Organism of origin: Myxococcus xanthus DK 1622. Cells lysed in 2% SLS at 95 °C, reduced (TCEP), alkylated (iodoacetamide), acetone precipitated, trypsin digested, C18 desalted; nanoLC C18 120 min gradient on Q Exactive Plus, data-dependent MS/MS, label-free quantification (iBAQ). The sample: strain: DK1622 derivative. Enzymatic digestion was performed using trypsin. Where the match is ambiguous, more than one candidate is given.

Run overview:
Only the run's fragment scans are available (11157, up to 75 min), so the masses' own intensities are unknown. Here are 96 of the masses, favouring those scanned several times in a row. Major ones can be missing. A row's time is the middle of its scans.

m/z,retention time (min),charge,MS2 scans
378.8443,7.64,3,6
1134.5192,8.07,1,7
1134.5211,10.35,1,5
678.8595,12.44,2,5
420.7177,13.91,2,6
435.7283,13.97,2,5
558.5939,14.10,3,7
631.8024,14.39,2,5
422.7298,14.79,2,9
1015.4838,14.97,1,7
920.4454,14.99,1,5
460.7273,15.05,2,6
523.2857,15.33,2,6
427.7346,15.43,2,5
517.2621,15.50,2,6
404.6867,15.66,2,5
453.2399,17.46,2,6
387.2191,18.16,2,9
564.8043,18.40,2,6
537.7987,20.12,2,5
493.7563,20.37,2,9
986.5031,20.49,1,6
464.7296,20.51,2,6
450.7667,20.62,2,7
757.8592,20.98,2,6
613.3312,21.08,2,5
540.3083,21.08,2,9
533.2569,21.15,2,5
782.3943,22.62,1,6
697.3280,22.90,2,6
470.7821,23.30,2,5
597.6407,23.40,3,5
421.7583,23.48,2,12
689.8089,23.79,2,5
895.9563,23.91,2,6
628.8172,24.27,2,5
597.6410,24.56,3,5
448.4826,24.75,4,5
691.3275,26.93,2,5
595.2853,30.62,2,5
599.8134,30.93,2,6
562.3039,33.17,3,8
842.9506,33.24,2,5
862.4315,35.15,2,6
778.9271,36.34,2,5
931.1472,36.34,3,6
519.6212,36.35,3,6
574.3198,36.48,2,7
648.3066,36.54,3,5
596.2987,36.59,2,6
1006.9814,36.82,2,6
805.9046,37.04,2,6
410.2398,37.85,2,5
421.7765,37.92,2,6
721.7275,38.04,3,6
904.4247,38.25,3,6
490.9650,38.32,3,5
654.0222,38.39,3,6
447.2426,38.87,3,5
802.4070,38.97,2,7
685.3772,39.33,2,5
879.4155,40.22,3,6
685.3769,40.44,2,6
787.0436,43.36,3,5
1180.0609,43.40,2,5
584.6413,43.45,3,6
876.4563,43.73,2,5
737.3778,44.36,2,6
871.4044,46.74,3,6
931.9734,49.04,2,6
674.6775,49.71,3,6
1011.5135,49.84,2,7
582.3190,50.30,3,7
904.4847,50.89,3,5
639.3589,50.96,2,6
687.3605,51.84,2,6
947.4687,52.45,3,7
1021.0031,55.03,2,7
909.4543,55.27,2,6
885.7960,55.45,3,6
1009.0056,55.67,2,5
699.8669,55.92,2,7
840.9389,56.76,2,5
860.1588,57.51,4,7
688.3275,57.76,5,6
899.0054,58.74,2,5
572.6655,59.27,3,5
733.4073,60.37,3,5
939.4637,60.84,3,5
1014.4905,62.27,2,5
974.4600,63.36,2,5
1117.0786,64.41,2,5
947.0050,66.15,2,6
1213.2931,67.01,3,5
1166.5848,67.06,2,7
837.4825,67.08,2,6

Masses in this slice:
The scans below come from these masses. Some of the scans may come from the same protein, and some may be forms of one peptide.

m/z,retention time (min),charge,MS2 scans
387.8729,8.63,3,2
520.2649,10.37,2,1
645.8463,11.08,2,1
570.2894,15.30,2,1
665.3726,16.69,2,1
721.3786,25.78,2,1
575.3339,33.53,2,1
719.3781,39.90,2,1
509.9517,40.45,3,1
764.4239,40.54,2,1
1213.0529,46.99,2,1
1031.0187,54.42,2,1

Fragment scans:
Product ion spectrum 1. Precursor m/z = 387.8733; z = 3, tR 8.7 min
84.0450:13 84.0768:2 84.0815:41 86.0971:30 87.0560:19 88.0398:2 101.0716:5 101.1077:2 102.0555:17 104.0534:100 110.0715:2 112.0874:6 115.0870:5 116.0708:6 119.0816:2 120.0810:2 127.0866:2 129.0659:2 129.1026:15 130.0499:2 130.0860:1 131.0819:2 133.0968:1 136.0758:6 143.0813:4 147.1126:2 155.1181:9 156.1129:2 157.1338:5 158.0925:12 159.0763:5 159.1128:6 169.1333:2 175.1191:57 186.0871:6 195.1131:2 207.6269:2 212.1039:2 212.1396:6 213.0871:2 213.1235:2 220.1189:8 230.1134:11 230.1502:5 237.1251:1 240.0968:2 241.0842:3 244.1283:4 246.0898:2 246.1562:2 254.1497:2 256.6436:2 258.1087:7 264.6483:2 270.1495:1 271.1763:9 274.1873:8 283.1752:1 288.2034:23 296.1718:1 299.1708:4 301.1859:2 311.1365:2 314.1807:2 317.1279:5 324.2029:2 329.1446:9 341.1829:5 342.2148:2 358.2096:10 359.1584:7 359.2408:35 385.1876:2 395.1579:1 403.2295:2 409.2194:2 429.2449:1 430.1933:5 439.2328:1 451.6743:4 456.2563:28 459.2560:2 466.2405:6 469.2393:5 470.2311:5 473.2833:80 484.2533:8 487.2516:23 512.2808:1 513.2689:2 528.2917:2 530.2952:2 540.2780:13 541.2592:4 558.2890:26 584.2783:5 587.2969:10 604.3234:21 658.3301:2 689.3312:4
Candidate peptides:
#1 KTQEAMNAIR (confidence 99%)
Protein: PspA/IM30 family protein (MXAN_5703, Q1D0I2)
Fragment annotation:
* 84.0450 = imm(E-H2O)
* 84.0815 = imm(K-NH3)
* 86.0971 = imm(L/I)
* 87.0560 = imm(N)
* 101.0716 = imm(Q)
* 101.1077 = a1
* 102.0555 = imm(E)
* 104.0534 = imm(M)
* 112.0874 = imm(R-NH3)
* 158.0925 = y1-NH3
* 175.1191 = y1
* 186.0871 = internal-NA
* 212.1039 = internal-TQ-H2O
* 212.1396 = b2-H2O
* 213.1235 = b2-NH3
* 230.1134 = internal-TQ
* 230.1502 = b2
* 240.0968 = internal-QE-H2O
* 244.1283 = b4++
* 246.0898 = internal-MN
* 258.1087 = internal-QE
* 271.1763 = y2-NH3
* 288.2034 = y2
* 299.1708 = internal-NAI
* 311.1365 = internal-QEA-H2O
* 317.1279 = internal-AMN
* 329.1446 = internal-QEA
* 341.1829 = b3-NH3
* 342.2148 = y3-NH3
* 358.2096 = b3
* 359.1584 = internal-TQE
* 359.2408 = y3
* 430.1933 = internal-TQEA
* 456.2563 = y4-NH3
* 459.2560 = a4
* 469.2393 = b4-H2O
* 473.2833 = y4
* 487.2516 = b4
* 530.2952 = a5
* 540.2780 = b5-H2O
* 541.2592 = b5-NH3
* 558.2890 = b5
* 587.2969 = y5-NH3
* 604.3234 = y5
* 658.3301 = y6-NH3
* 689.3312 = b6

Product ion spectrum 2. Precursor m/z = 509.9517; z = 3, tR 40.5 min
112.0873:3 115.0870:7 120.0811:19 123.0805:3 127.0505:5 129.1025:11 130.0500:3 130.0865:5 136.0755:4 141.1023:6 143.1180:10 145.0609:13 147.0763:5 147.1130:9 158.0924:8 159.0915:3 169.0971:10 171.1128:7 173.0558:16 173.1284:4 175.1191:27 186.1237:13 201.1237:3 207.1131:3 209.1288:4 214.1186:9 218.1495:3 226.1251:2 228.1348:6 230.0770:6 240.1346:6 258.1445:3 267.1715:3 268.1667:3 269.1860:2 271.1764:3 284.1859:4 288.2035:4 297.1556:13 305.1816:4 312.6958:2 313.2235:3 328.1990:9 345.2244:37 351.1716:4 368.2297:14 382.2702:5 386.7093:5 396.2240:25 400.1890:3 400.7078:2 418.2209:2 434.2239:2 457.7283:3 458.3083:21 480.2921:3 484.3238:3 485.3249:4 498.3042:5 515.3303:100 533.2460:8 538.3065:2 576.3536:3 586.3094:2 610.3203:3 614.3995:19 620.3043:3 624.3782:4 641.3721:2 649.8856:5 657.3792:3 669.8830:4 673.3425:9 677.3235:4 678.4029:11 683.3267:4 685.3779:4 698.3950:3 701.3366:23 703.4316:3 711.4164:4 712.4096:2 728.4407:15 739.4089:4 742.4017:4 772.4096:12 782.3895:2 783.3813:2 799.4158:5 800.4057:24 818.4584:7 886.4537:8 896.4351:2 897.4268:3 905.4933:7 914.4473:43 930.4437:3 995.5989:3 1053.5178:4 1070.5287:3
Candidate peptides:
#1 DGGFRPAVNVGLGLR (confidence 99%)
Protein: Outer membrane beta-barrel domain-containing protein (MXAN_1329, Q1DCN7)
Fragment annotation:
* 112.0873 = imm(R-NH3)
* 120.0811 = imm(F)
* 141.1023 = internal-PA-CO
* 143.1180 = internal-AV-CO
* 145.0609 = a2
* 158.0924 = y1-NH3
* 169.0971 = internal-PA
* 171.1128 = internal-AV
* 173.0558 = b2
* 175.1191 = y1
* 186.1237 = internal-VN-CO
* 214.1186 = internal-VN
* 228.1348 = internal-GLG
* 230.0770 = b3
* 268.1667 = internal-PAV
* 271.1764 = y2-NH3
* 288.2035 = y2
* 328.1990 = y3-NH3
* 345.2244 = y3
* 351.1716 = b7++
* 400.7078 = b8++
* 418.2209 = internal-GGFR
* 457.7283 = b9++
* 458.3083 = y4
* 498.3042 = y10++
* 515.3303 = y5
* 533.2460 = b5
* 576.3536 = y11++
* 614.3995 = y6
* 641.3721 = y12-NH3++
* 649.8856 = y12++
* 669.8830 = y13-NH3++
* 673.3425 = a7
* 678.4029 = y13++
* 683.3267 = b7-H2O
* 698.3950 = y14-NH3++
* 701.3366 = b7
* 711.4164 = y7-NH3
* 728.4407 = y7
* 772.4096 = a8
* 782.3895 = b8-H2O
* 783.3813 = b8-NH3
* 800.4057 = b8
* 886.4537 = a9
* 896.4351 = b9-H2O
* 897.4268 = b9-NH3
* 914.4473 = b9
* 995.5989 = y10
* 1053.5178 = b11-NH3
* 1070.5287 = b11

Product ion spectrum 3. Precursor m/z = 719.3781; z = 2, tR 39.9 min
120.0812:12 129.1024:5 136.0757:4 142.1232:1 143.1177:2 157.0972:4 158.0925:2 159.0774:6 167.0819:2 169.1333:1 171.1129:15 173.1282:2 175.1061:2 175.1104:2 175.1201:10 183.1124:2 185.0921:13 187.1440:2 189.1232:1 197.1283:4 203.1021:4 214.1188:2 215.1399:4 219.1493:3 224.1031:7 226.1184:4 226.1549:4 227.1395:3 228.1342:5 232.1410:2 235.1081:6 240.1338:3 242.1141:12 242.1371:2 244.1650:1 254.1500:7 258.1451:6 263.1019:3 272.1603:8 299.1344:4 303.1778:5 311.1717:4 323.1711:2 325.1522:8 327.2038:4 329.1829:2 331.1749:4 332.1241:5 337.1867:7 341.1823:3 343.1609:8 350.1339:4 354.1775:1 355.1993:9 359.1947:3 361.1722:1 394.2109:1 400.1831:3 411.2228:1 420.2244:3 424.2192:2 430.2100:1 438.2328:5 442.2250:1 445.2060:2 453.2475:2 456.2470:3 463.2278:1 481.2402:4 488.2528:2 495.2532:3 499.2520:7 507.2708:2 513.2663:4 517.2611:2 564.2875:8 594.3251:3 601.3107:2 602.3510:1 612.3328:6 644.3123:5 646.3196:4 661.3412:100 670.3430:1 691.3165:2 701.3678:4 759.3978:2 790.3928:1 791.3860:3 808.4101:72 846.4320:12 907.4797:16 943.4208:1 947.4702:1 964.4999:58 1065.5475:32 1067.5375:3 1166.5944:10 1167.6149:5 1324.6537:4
Candidate peptides:
#1 IGTTTGVFPGGFAGR (confidence 99%)
Protein: 2',3'-cyclic-nucleotide 2'-phosphodiesterase (MXAN_6266, Q1CYX8)
Fragment annotation:
* 120.0812 = imm(F)
* 129.1024 = internal-GV-CO
* 143.1177 = a2
* 157.0972 = internal-GV
* 158.0925 = y1-NH3
* 159.0774 = internal-GT
* 171.1129 = b2
* 175.1061 = internal-TT-CO
* 175.1201 = y1
* 185.0921 = internal-TT-H2O
* 203.1021 = internal-TT
* 232.1410 = y2
* 240.1338 = internal-TGV-H2O
* 244.1650 = a3
* 254.1500 = b3-H2O
* 258.1451 = internal-TGV
* 272.1603 = b3
* 303.1778 = y3
* 331.1749 = y7++
* 355.1993 = b4-H2O
* 359.1947 = internal-TTGV
* 361.1722 = internal-GTTT
* 430.2100 = internal-PGGFA
* 456.2470 = b5-H2O
* 507.2708 = y5
* 513.2663 = b6-H2O
* 564.2875 = y6
* 612.3328 = b7-H2O
* 644.3123 = y7-NH3
* 661.3412 = y7
* 759.3978 = b8-H2O
* 791.3860 = y8-NH3
* 808.4101 = y8
* 907.4797 = y9
* 947.4702 = y10-NH3
* 964.4999 = y10
* 1065.5475 = y11
* 1166.5944 = y12
* 1324.6537 = y14

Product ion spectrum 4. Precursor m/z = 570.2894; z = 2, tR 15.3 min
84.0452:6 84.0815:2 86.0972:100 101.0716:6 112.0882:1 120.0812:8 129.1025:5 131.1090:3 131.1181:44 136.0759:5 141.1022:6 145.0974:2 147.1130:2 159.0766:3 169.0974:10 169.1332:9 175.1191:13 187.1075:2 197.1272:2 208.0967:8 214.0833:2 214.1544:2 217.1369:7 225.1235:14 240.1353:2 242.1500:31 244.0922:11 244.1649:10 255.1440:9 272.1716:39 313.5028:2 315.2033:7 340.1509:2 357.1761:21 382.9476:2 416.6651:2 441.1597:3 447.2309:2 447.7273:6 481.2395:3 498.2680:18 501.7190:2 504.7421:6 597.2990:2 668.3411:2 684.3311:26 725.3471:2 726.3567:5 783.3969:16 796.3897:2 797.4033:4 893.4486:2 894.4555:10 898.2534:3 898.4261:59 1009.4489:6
Candidate peptides:
#1 LQDVDAPEPR (confidence 99%)
Protein: Lipoprotein (MXAN_3579, Q1D6F4)
Fragment annotation:
* 84.0452 = imm(E-H2O)
* 86.0972 = imm(L/I)
* 101.0716 = imm(Q)
* 112.0882 = imm(R-NH3)
* 141.1022 = internal-AP-CO
* 169.0974 = internal-AP
* 175.1191 = y1
* 214.1544 = a2
* 225.1235 = b2-NH3
* 242.1500 = b2
* 244.0922 = internal-QD
* 255.1440 = y2-NH3
* 272.1716 = y2
* 340.1509 = b3-NH3
* 357.1761 = b3
* 481.2395 = y4-NH3
* 498.2680 = y4
* 504.7421 = y9-H2O++
* 684.3311 = y6
* 783.3969 = y7
* 898.4261 = y8
* 1009.4489 = y9-NH3

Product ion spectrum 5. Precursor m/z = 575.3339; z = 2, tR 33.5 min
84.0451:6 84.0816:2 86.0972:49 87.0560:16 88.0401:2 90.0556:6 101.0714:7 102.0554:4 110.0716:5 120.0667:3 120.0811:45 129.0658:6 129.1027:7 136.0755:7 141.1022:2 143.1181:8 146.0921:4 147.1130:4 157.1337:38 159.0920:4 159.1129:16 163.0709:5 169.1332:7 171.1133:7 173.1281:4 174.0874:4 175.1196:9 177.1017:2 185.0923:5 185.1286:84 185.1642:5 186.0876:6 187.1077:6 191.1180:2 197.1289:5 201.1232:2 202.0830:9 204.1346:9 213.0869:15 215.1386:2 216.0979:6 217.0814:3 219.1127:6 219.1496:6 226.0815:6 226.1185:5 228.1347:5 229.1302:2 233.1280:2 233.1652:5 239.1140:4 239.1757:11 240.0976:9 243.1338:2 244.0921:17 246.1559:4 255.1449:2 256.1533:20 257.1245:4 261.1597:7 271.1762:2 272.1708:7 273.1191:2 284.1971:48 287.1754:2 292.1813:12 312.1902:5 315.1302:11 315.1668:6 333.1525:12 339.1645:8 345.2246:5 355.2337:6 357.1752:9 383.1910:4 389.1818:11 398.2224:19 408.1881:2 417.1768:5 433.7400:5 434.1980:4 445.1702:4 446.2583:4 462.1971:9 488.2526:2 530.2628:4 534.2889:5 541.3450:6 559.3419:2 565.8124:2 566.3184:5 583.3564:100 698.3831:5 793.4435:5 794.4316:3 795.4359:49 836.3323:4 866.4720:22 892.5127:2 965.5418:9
Candidate peptides:
#1 ALVAPDPTLPR (confidence 99%)
Protein: Lipoprotein (MXAN_3579, Q1D6F4)
Fragment annotation:
* 86.0972 = imm(L/I)
* 88.0401 = imm(D)
* 143.1181 = internal-VA-CO
* 157.1337 = a2
* 171.1133 = internal-VA
* 175.1196 = y1
* 185.0923 = internal-PD-CO
* 185.1286 = b2
* 197.1289 = internal-TL-H2O
* 213.0869 = internal-PD
* 215.1386 = internal-TL
* 255.1449 = y2-NH3
* 272.1708 = y2
* 284.1971 = b3
* 292.1813 = y5++
* 312.1902 = internal-PTL
* 355.2337 = b4
* 383.1910 = internal-VAPD
* 398.2224 = y7++
* 433.7400 = y8++
* 583.3564 = y5
* 698.3831 = y6
* 795.4359 = y7
* 866.4720 = y8
* 965.5418 = y9

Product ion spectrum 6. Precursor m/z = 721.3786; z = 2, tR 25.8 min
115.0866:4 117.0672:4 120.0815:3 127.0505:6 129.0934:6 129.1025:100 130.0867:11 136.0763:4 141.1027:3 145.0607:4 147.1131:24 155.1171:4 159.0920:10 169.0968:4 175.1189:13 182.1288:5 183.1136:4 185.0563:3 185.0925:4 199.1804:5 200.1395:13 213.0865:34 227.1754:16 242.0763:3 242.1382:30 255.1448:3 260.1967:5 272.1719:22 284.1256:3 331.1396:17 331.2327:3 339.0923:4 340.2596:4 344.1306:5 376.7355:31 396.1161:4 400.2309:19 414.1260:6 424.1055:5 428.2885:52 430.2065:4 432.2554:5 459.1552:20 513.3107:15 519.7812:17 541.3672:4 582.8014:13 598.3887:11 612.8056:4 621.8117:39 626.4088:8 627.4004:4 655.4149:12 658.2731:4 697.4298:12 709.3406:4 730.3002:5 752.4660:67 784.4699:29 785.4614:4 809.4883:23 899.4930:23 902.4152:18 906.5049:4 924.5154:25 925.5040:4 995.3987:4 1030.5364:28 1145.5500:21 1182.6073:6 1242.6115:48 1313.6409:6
Candidate peptides:
#1 KAPDMDSALIQPR (confidence 99%)
Protein: Uncharacterized protein (MXAN_0816, Q1DE44)
Fragment annotation:
* 175.1189 = y1
* 182.1288 = b2-H2O
* 183.1136 = b2-NH3
* 200.1395 = b2
* 255.1448 = y2-NH3
* 272.1719 = y2
* 284.1256 = internal-APD
* 344.1306 = internal-PDM
* 400.2309 = y3
* 459.1552 = internal-PDMD
* 513.3107 = y4
* 612.8056 = y11-H2O++
* 621.8117 = y11++
* 697.4298 = y6
* 784.4699 = y7
* 899.4930 = y8
* 1030.5364 = y9
* 1145.5500 = y10
* 1242.6115 = y11
* 1313.6409 = y12

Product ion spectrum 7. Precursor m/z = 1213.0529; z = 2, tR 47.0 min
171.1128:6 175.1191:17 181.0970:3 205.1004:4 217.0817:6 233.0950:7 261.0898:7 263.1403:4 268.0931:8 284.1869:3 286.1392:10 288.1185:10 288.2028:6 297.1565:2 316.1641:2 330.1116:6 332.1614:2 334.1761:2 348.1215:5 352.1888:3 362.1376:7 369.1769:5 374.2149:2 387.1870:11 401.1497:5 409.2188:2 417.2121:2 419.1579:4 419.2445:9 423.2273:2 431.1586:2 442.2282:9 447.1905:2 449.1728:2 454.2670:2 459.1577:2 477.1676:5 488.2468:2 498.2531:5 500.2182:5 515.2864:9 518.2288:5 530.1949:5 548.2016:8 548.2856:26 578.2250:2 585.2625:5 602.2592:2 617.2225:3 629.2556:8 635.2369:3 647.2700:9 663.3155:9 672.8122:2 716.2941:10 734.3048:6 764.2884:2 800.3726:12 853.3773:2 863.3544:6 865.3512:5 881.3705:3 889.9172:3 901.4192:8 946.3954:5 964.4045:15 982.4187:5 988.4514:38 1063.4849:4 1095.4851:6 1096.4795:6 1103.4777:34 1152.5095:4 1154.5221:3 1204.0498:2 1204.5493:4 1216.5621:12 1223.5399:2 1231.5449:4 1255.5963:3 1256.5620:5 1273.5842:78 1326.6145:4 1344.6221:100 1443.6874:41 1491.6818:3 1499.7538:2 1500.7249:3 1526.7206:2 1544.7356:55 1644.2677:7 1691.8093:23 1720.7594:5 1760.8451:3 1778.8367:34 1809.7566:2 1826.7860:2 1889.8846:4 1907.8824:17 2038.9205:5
Candidate peptides:
#1 VADTMESFTVAGIDSTHDEMLR (confidence 99%)
Protein: PspA/IM30 family protein (MXAN_5703, Q1D0I2)
Fragment annotation:
* 171.1128 = b2
* 175.1191 = y1
* 205.1004 = internal-TM-CO
* 217.0817 = internal-DT
* 233.0950 = internal-TM
* 261.0898 = internal-ME
* 286.1392 = b3
* 288.1185 = internal-ADT
* 288.2028 = y2
* 330.1116 = internal-DTM-H2O
* 348.1215 = internal-DTM
* 362.1376 = internal-TME
* 369.1769 = b4-H2O
* 387.1870 = b4
* 419.1579 = internal-ADTM
* 419.2445 = y3
* 449.1728 = internal-TMES
* 477.1676 = internal-DTME
* 500.2182 = b5-H2O
* 518.2288 = b5
* 548.2856 = y4
* 629.2556 = b6-H2O
* 647.2700 = b6
* 663.3155 = y5
* 672.8122 = y12++
* 716.2941 = b7-H2O
* 734.3048 = b7
* 800.3726 = y6
* 853.3773 = a8
* 863.3544 = b8-H2O
* 881.3705 = b8
* 889.9172 = y16++
* 901.4192 = y7
* 964.4045 = b9-H2O
* 982.4187 = b9
* 988.4514 = y8
* 1063.4849 = b10-H2O
* 1103.4777 = y9
* 1154.5221 = y21-H2O++
* 1204.0498 = precursor-H2O++
* 1204.5493 = precursor-NH3++
* 1216.5621 = y10
* 1256.5620 = y11-NH3
* 1273.5842 = y11
* 1326.6145 = y12-H2O
* 1344.6221 = y12
* 1443.6874 = y13
* 1526.7206 = y14-H2O
* 1544.7356 = y14
* 1691.8093 = y15
* 1778.8367 = y16
* 1889.8846 = y17-H2O
* 1907.8824 = y17
* 2038.9205 = y18

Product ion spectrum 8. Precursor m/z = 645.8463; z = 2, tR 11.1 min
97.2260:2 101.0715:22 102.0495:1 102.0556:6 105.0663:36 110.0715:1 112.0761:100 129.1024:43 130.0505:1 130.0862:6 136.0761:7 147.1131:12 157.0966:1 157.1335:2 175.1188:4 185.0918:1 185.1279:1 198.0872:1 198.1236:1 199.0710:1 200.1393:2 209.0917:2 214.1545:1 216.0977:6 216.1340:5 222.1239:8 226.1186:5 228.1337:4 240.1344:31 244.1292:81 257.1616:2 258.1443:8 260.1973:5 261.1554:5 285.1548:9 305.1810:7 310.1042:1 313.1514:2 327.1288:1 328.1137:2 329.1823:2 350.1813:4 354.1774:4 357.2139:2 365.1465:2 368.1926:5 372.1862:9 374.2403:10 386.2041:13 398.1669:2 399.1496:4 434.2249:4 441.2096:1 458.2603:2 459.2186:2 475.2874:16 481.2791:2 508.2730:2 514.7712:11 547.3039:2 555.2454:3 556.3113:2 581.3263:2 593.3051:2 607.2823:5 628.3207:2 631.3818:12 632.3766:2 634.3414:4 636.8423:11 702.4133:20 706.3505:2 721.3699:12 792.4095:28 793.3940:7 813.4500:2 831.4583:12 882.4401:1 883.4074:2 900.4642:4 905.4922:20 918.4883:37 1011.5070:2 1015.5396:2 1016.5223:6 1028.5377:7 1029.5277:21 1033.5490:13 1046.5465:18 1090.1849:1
Candidate peptides:
#1 EKQIASSIESAK (confidence 99%)
Protein: ATP synthase subunit b (atpF, Q1DF98)
Fragment annotation:
* 101.0715 = imm(Q)
* 102.0556 = a1
* 129.1024 = y1-H2O
* 130.0862 = y1-NH3
* 147.1131 = y1
* 200.1393 = y2-H2O
* 240.1344 = b2-H2O
* 258.1443 = b2
* 305.1810 = y3
* 329.1823 = b6++
* 368.1926 = b3-H2O
* 386.2041 = b3
* 434.2249 = y4
* 481.2791 = b4-H2O
* 508.2730 = y10-H2O++
* 547.3039 = y5
* 581.3263 = y11++
* 634.3414 = y6
* 636.8423 = precursor-H2O++
* 721.3699 = y7
* 792.4095 = y8
* 905.4922 = y9
* 1015.5396 = y10-H2O
* 1016.5223 = y10-NH3
* 1033.5490 = y10

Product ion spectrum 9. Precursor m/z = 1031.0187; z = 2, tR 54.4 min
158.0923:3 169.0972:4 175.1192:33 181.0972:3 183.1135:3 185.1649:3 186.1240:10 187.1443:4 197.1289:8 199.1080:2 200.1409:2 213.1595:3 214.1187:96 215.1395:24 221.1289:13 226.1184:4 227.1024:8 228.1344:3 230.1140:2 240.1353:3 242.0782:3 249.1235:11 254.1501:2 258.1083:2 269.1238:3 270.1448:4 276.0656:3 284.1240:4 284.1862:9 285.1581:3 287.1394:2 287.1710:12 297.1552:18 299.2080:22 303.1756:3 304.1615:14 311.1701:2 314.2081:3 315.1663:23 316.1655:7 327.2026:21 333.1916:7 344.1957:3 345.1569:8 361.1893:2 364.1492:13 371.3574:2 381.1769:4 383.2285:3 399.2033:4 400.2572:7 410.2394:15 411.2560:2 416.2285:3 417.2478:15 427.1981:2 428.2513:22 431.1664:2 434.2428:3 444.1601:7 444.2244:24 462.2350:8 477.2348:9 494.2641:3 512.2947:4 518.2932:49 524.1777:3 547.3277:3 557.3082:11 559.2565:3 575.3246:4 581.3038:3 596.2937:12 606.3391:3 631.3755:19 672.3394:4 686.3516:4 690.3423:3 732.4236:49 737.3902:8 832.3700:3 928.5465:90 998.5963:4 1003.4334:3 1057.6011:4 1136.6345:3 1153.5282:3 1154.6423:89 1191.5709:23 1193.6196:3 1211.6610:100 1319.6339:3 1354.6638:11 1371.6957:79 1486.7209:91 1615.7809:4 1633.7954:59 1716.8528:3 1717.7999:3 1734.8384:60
Candidate peptides:
#1 GGVITFDC(cam)GPEPVTITLER (confidence 99%)
Protein: Lipoprotein (MXAN_2793, Q1D8L3)
Fragment annotation:
* 158.0923 = y1-NH3
* 175.1192 = y1
* 185.1649 = internal-VI-CO
* 186.1240 = a3
* 187.1443 = internal-IT-CO
* 197.1289 = internal-PV
* 199.1080 = internal-PE-CO
* 213.1595 = internal-VI
* 214.1187 = b3
* 215.1395 = internal-IT
* 221.1289 = internal-TF-CO
* 227.1024 = internal-PE
* 249.1235 = internal-TF
* 276.0656 = internal-DC(cam)
* 284.1240 = internal-GPE
* 299.2080 = a4
* 304.1615 = y2
* 314.2081 = internal-VIT
* 327.2026 = b4
* 364.1492 = internal-TFD
* 381.1769 = internal-GPEP
* 400.2572 = a5
* 410.2394 = b5-H2O
* 417.2478 = y3
* 428.2513 = b5
* 477.2348 = internal-ITFD
* 518.2932 = y4
* 524.1777 = internal-TFDC(cam)
* 547.3277 = a6
* 557.3082 = b6-H2O
* 575.3246 = b6
* 606.3391 = y11++
* 631.3755 = y5
* 672.3394 = b7-H2O
* 686.3516 = y12++
* 690.3423 = b7
* 732.4236 = y6
* 832.3700 = b8-H2O
* 928.5465 = y8
* 1136.6345 = y10-H2O
* 1154.6423 = y10
* 1211.6610 = y11
* 1354.6638 = y12-NH3
* 1371.6957 = y12
* 1486.7209 = y13
* 1615.7809 = y14-H2O
* 1633.7954 = y14
* 1717.7999 = y15-NH3
* 1734.8384 = y15

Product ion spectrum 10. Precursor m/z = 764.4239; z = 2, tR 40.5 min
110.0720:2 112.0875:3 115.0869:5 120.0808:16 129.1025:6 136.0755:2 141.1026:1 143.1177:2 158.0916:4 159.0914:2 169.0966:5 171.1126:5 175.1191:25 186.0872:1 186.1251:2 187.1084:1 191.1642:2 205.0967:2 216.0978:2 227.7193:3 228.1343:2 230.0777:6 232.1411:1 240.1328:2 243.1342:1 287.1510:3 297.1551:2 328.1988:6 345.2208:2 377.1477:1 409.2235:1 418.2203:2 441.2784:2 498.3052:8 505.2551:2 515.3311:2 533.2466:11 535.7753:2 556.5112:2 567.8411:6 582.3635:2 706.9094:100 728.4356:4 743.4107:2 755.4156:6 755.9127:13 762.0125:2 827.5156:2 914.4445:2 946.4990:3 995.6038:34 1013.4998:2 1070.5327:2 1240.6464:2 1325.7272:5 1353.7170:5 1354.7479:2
Same neutral mass as scan 2, at another charge and at about the same time. The peaks in common include that scan's b9, b11, y1, y3, y5, y7, y10 and y10++.
Candidate peptides:
#1 DGGFRPAVNVGLGLR (confidence 99%)
Protein: Outer membrane beta-barrel domain-containing protein (MXAN_1329, Q1DCN7)
Fragment annotation:
* 112.0875 = imm(R-NH3)
* 120.0808 = imm(F)
* 141.1026 = internal-PA-CO
* 143.1177 = internal-AV-CO
* 158.0916 = y1-NH3
* 169.0966 = internal-PA
* 171.1126 = internal-AV
* 175.1191 = y1
* 205.0967 = internal-GF
* 228.1343 = internal-GLG
* 230.0777 = b3
* 328.1988 = y3-NH3
* 345.2208 = y3
* 377.1477 = b4
* 418.2203 = internal-GGFR
* 441.2784 = y4-NH3
* 498.3052 = y10++
* 505.2551 = a5
* 515.3311 = y5
* 533.2466 = b5
* 535.7753 = b11++
* 567.8411 = y11-NH3++
* 706.9094 = y14++
* 728.4356 = y7
* 755.4156 = precursor-H2O++
* 755.9127 = precursor-NH3++
* 827.5156 = y8
* 914.4445 = b9
* 995.6038 = y10
* 1013.4998 = b10
* 1070.5327 = b11
* 1240.6464 = b13
* 1325.7272 = a14
* 1353.7170 = b14

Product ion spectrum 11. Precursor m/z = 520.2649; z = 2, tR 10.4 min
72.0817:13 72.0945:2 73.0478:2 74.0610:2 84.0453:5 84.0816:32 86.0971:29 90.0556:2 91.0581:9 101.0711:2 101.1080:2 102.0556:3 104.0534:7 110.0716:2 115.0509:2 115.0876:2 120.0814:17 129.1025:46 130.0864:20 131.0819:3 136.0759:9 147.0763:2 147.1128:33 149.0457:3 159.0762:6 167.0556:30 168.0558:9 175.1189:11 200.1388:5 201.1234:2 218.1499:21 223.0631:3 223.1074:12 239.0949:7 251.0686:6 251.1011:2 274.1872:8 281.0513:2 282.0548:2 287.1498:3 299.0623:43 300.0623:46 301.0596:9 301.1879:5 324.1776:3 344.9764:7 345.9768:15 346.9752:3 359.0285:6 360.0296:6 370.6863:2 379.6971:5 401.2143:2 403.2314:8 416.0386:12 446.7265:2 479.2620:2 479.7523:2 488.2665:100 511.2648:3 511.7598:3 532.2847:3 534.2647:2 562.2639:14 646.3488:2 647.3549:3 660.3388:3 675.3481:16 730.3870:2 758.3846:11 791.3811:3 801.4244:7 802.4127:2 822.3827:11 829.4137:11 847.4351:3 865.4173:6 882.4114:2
Candidate peptides:
#1 FREELM(ox)AK (confidence 99%)
Protein: ATP synthase subunit b (atpF, Q1DF98)
Fragment annotation:
* 84.0453 = imm(E-H2O)
* 84.0816 = imm(K-NH3)
* 86.0971 = imm(L/I)
* 101.1080 = imm(K)
* 102.0556 = imm(E)
* 104.0534 = imm(M)
* 120.0814 = imm(F)
* 129.1025 = y1-H2O
* 130.0864 = y1-NH3
* 147.1128 = y1
* 200.1388 = y2-H2O
* 201.1234 = y2-NH3
* 218.1499 = y2
* 287.1498 = b2-NH3
* 301.1879 = y3-CH4SO
* 446.7265 = y7++
* 488.2665 = precursor-CH4SO++
* 511.2648 = precursor-H2O++
* 534.2647 = a4
* 562.2639 = b4
* 647.3549 = a5
* 675.3481 = b5
* 758.3846 = b6-CH4SO
* 822.3827 = b6

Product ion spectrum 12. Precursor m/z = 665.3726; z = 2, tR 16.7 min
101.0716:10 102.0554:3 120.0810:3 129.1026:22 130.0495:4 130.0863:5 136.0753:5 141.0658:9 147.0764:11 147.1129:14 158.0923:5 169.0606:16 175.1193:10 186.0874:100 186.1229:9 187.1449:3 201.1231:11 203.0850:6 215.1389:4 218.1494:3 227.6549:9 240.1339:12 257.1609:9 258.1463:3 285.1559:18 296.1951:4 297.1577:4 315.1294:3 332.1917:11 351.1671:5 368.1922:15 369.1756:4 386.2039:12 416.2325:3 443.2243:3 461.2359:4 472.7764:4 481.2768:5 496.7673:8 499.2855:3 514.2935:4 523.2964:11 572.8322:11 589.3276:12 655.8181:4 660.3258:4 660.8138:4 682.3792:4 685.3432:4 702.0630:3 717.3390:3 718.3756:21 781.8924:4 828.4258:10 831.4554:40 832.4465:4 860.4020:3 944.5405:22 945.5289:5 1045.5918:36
Candidate peptides:
#1 ANVTLLEKENAK (confidence 99%)
Protein: PspA/IM30 family protein (MXAN_5703, Q1D0I2)
Fragment annotation:
* 102.0554 = imm(E)
* 129.1026 = y1-H2O
* 130.0863 = y1-NH3
* 147.1129 = y1
* 158.0923 = a2
* 169.0606 = b2-NH3
* 186.0874 = b2
* 187.1449 = internal-TL-CO
* 201.1231 = y2-NH3
* 215.1389 = internal-TL
* 218.1494 = y2
* 240.1339 = internal-EK-H2O
* 257.1609 = a3
* 258.1463 = internal-EK
* 285.1559 = b3
* 315.1294 = internal-ENA
* 332.1917 = y3
* 368.1922 = b4-H2O
* 369.1756 = b4-NH3
* 386.2039 = b4
* 416.2325 = y7++
* 443.2243 = y4-H2O
* 461.2359 = y4
* 472.7764 = y8++
* 481.2768 = b5-H2O
* 499.2855 = b5
* 514.2935 = y9-H2O++
* 523.2964 = y9++
* 572.8322 = y10++
* 589.3276 = y5
* 718.3756 = y6
* 831.4554 = y7
* 944.5405 = y8
* 1045.5918 = y9

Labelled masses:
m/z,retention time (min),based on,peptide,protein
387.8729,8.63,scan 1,KTQEAMNAIR,PspA/IM30 family protein (Q1D0I2)
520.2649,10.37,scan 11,FREELM(ox)AK,atpF
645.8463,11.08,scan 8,EKQIASSIESAK,atpF
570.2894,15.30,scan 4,LQDVDAPEPR,Lipoprotein (Q1D6F4)
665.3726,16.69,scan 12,ANVTLLEKENAK,PspA/IM30 family protein (Q1D0I2)
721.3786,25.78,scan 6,KAPDMDSALIQPR,Uncharacterized protein (Q1DE44)
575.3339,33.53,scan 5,ALVAPDPTLPR,Lipoprotein (Q1D6F4)
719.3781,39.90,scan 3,IGTTTGVFPGGFAGR,"2',3'-cyclic-nucleotide 2'-phosphodiesterase (Q1CYX8)"
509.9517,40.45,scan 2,DGGFRPAVNVGLGLR,Outer membrane beta-barrel domain-containing protein (Q1DCN7)
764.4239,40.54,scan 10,DGGFRPAVNVGLGLR,Outer membrane beta-barrel domain-containing protein (Q1DCN7)
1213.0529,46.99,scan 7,VADTMESFTVAGIDSTHDEMLR,PspA/IM30 family protein (Q1D0I2)
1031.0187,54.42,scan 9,GGVITFDC(cam)GPEPVTITLER,Lipoprotein (Q1D8L3)

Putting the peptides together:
- Scans 1, 7 and 12: 3 peptides of PspA/IM30 family protein (MXAN_5703, Q1D0I2). These scans cover residues 50-61, 130-139 and 150-171 of its 245 residues.
- Scans 4 and 5: 2 peptides of Lipoprotein (MXAN_3579, Q1D6F4). These scans cover residues 133-143 and 170-179 of its 185 residues.
- Scans 8 and 11: 2 peptides of ATP synthase subunit b (atpF, Q1DF98). These scans cover residues 50-61 and 99-106 of its 184 residues.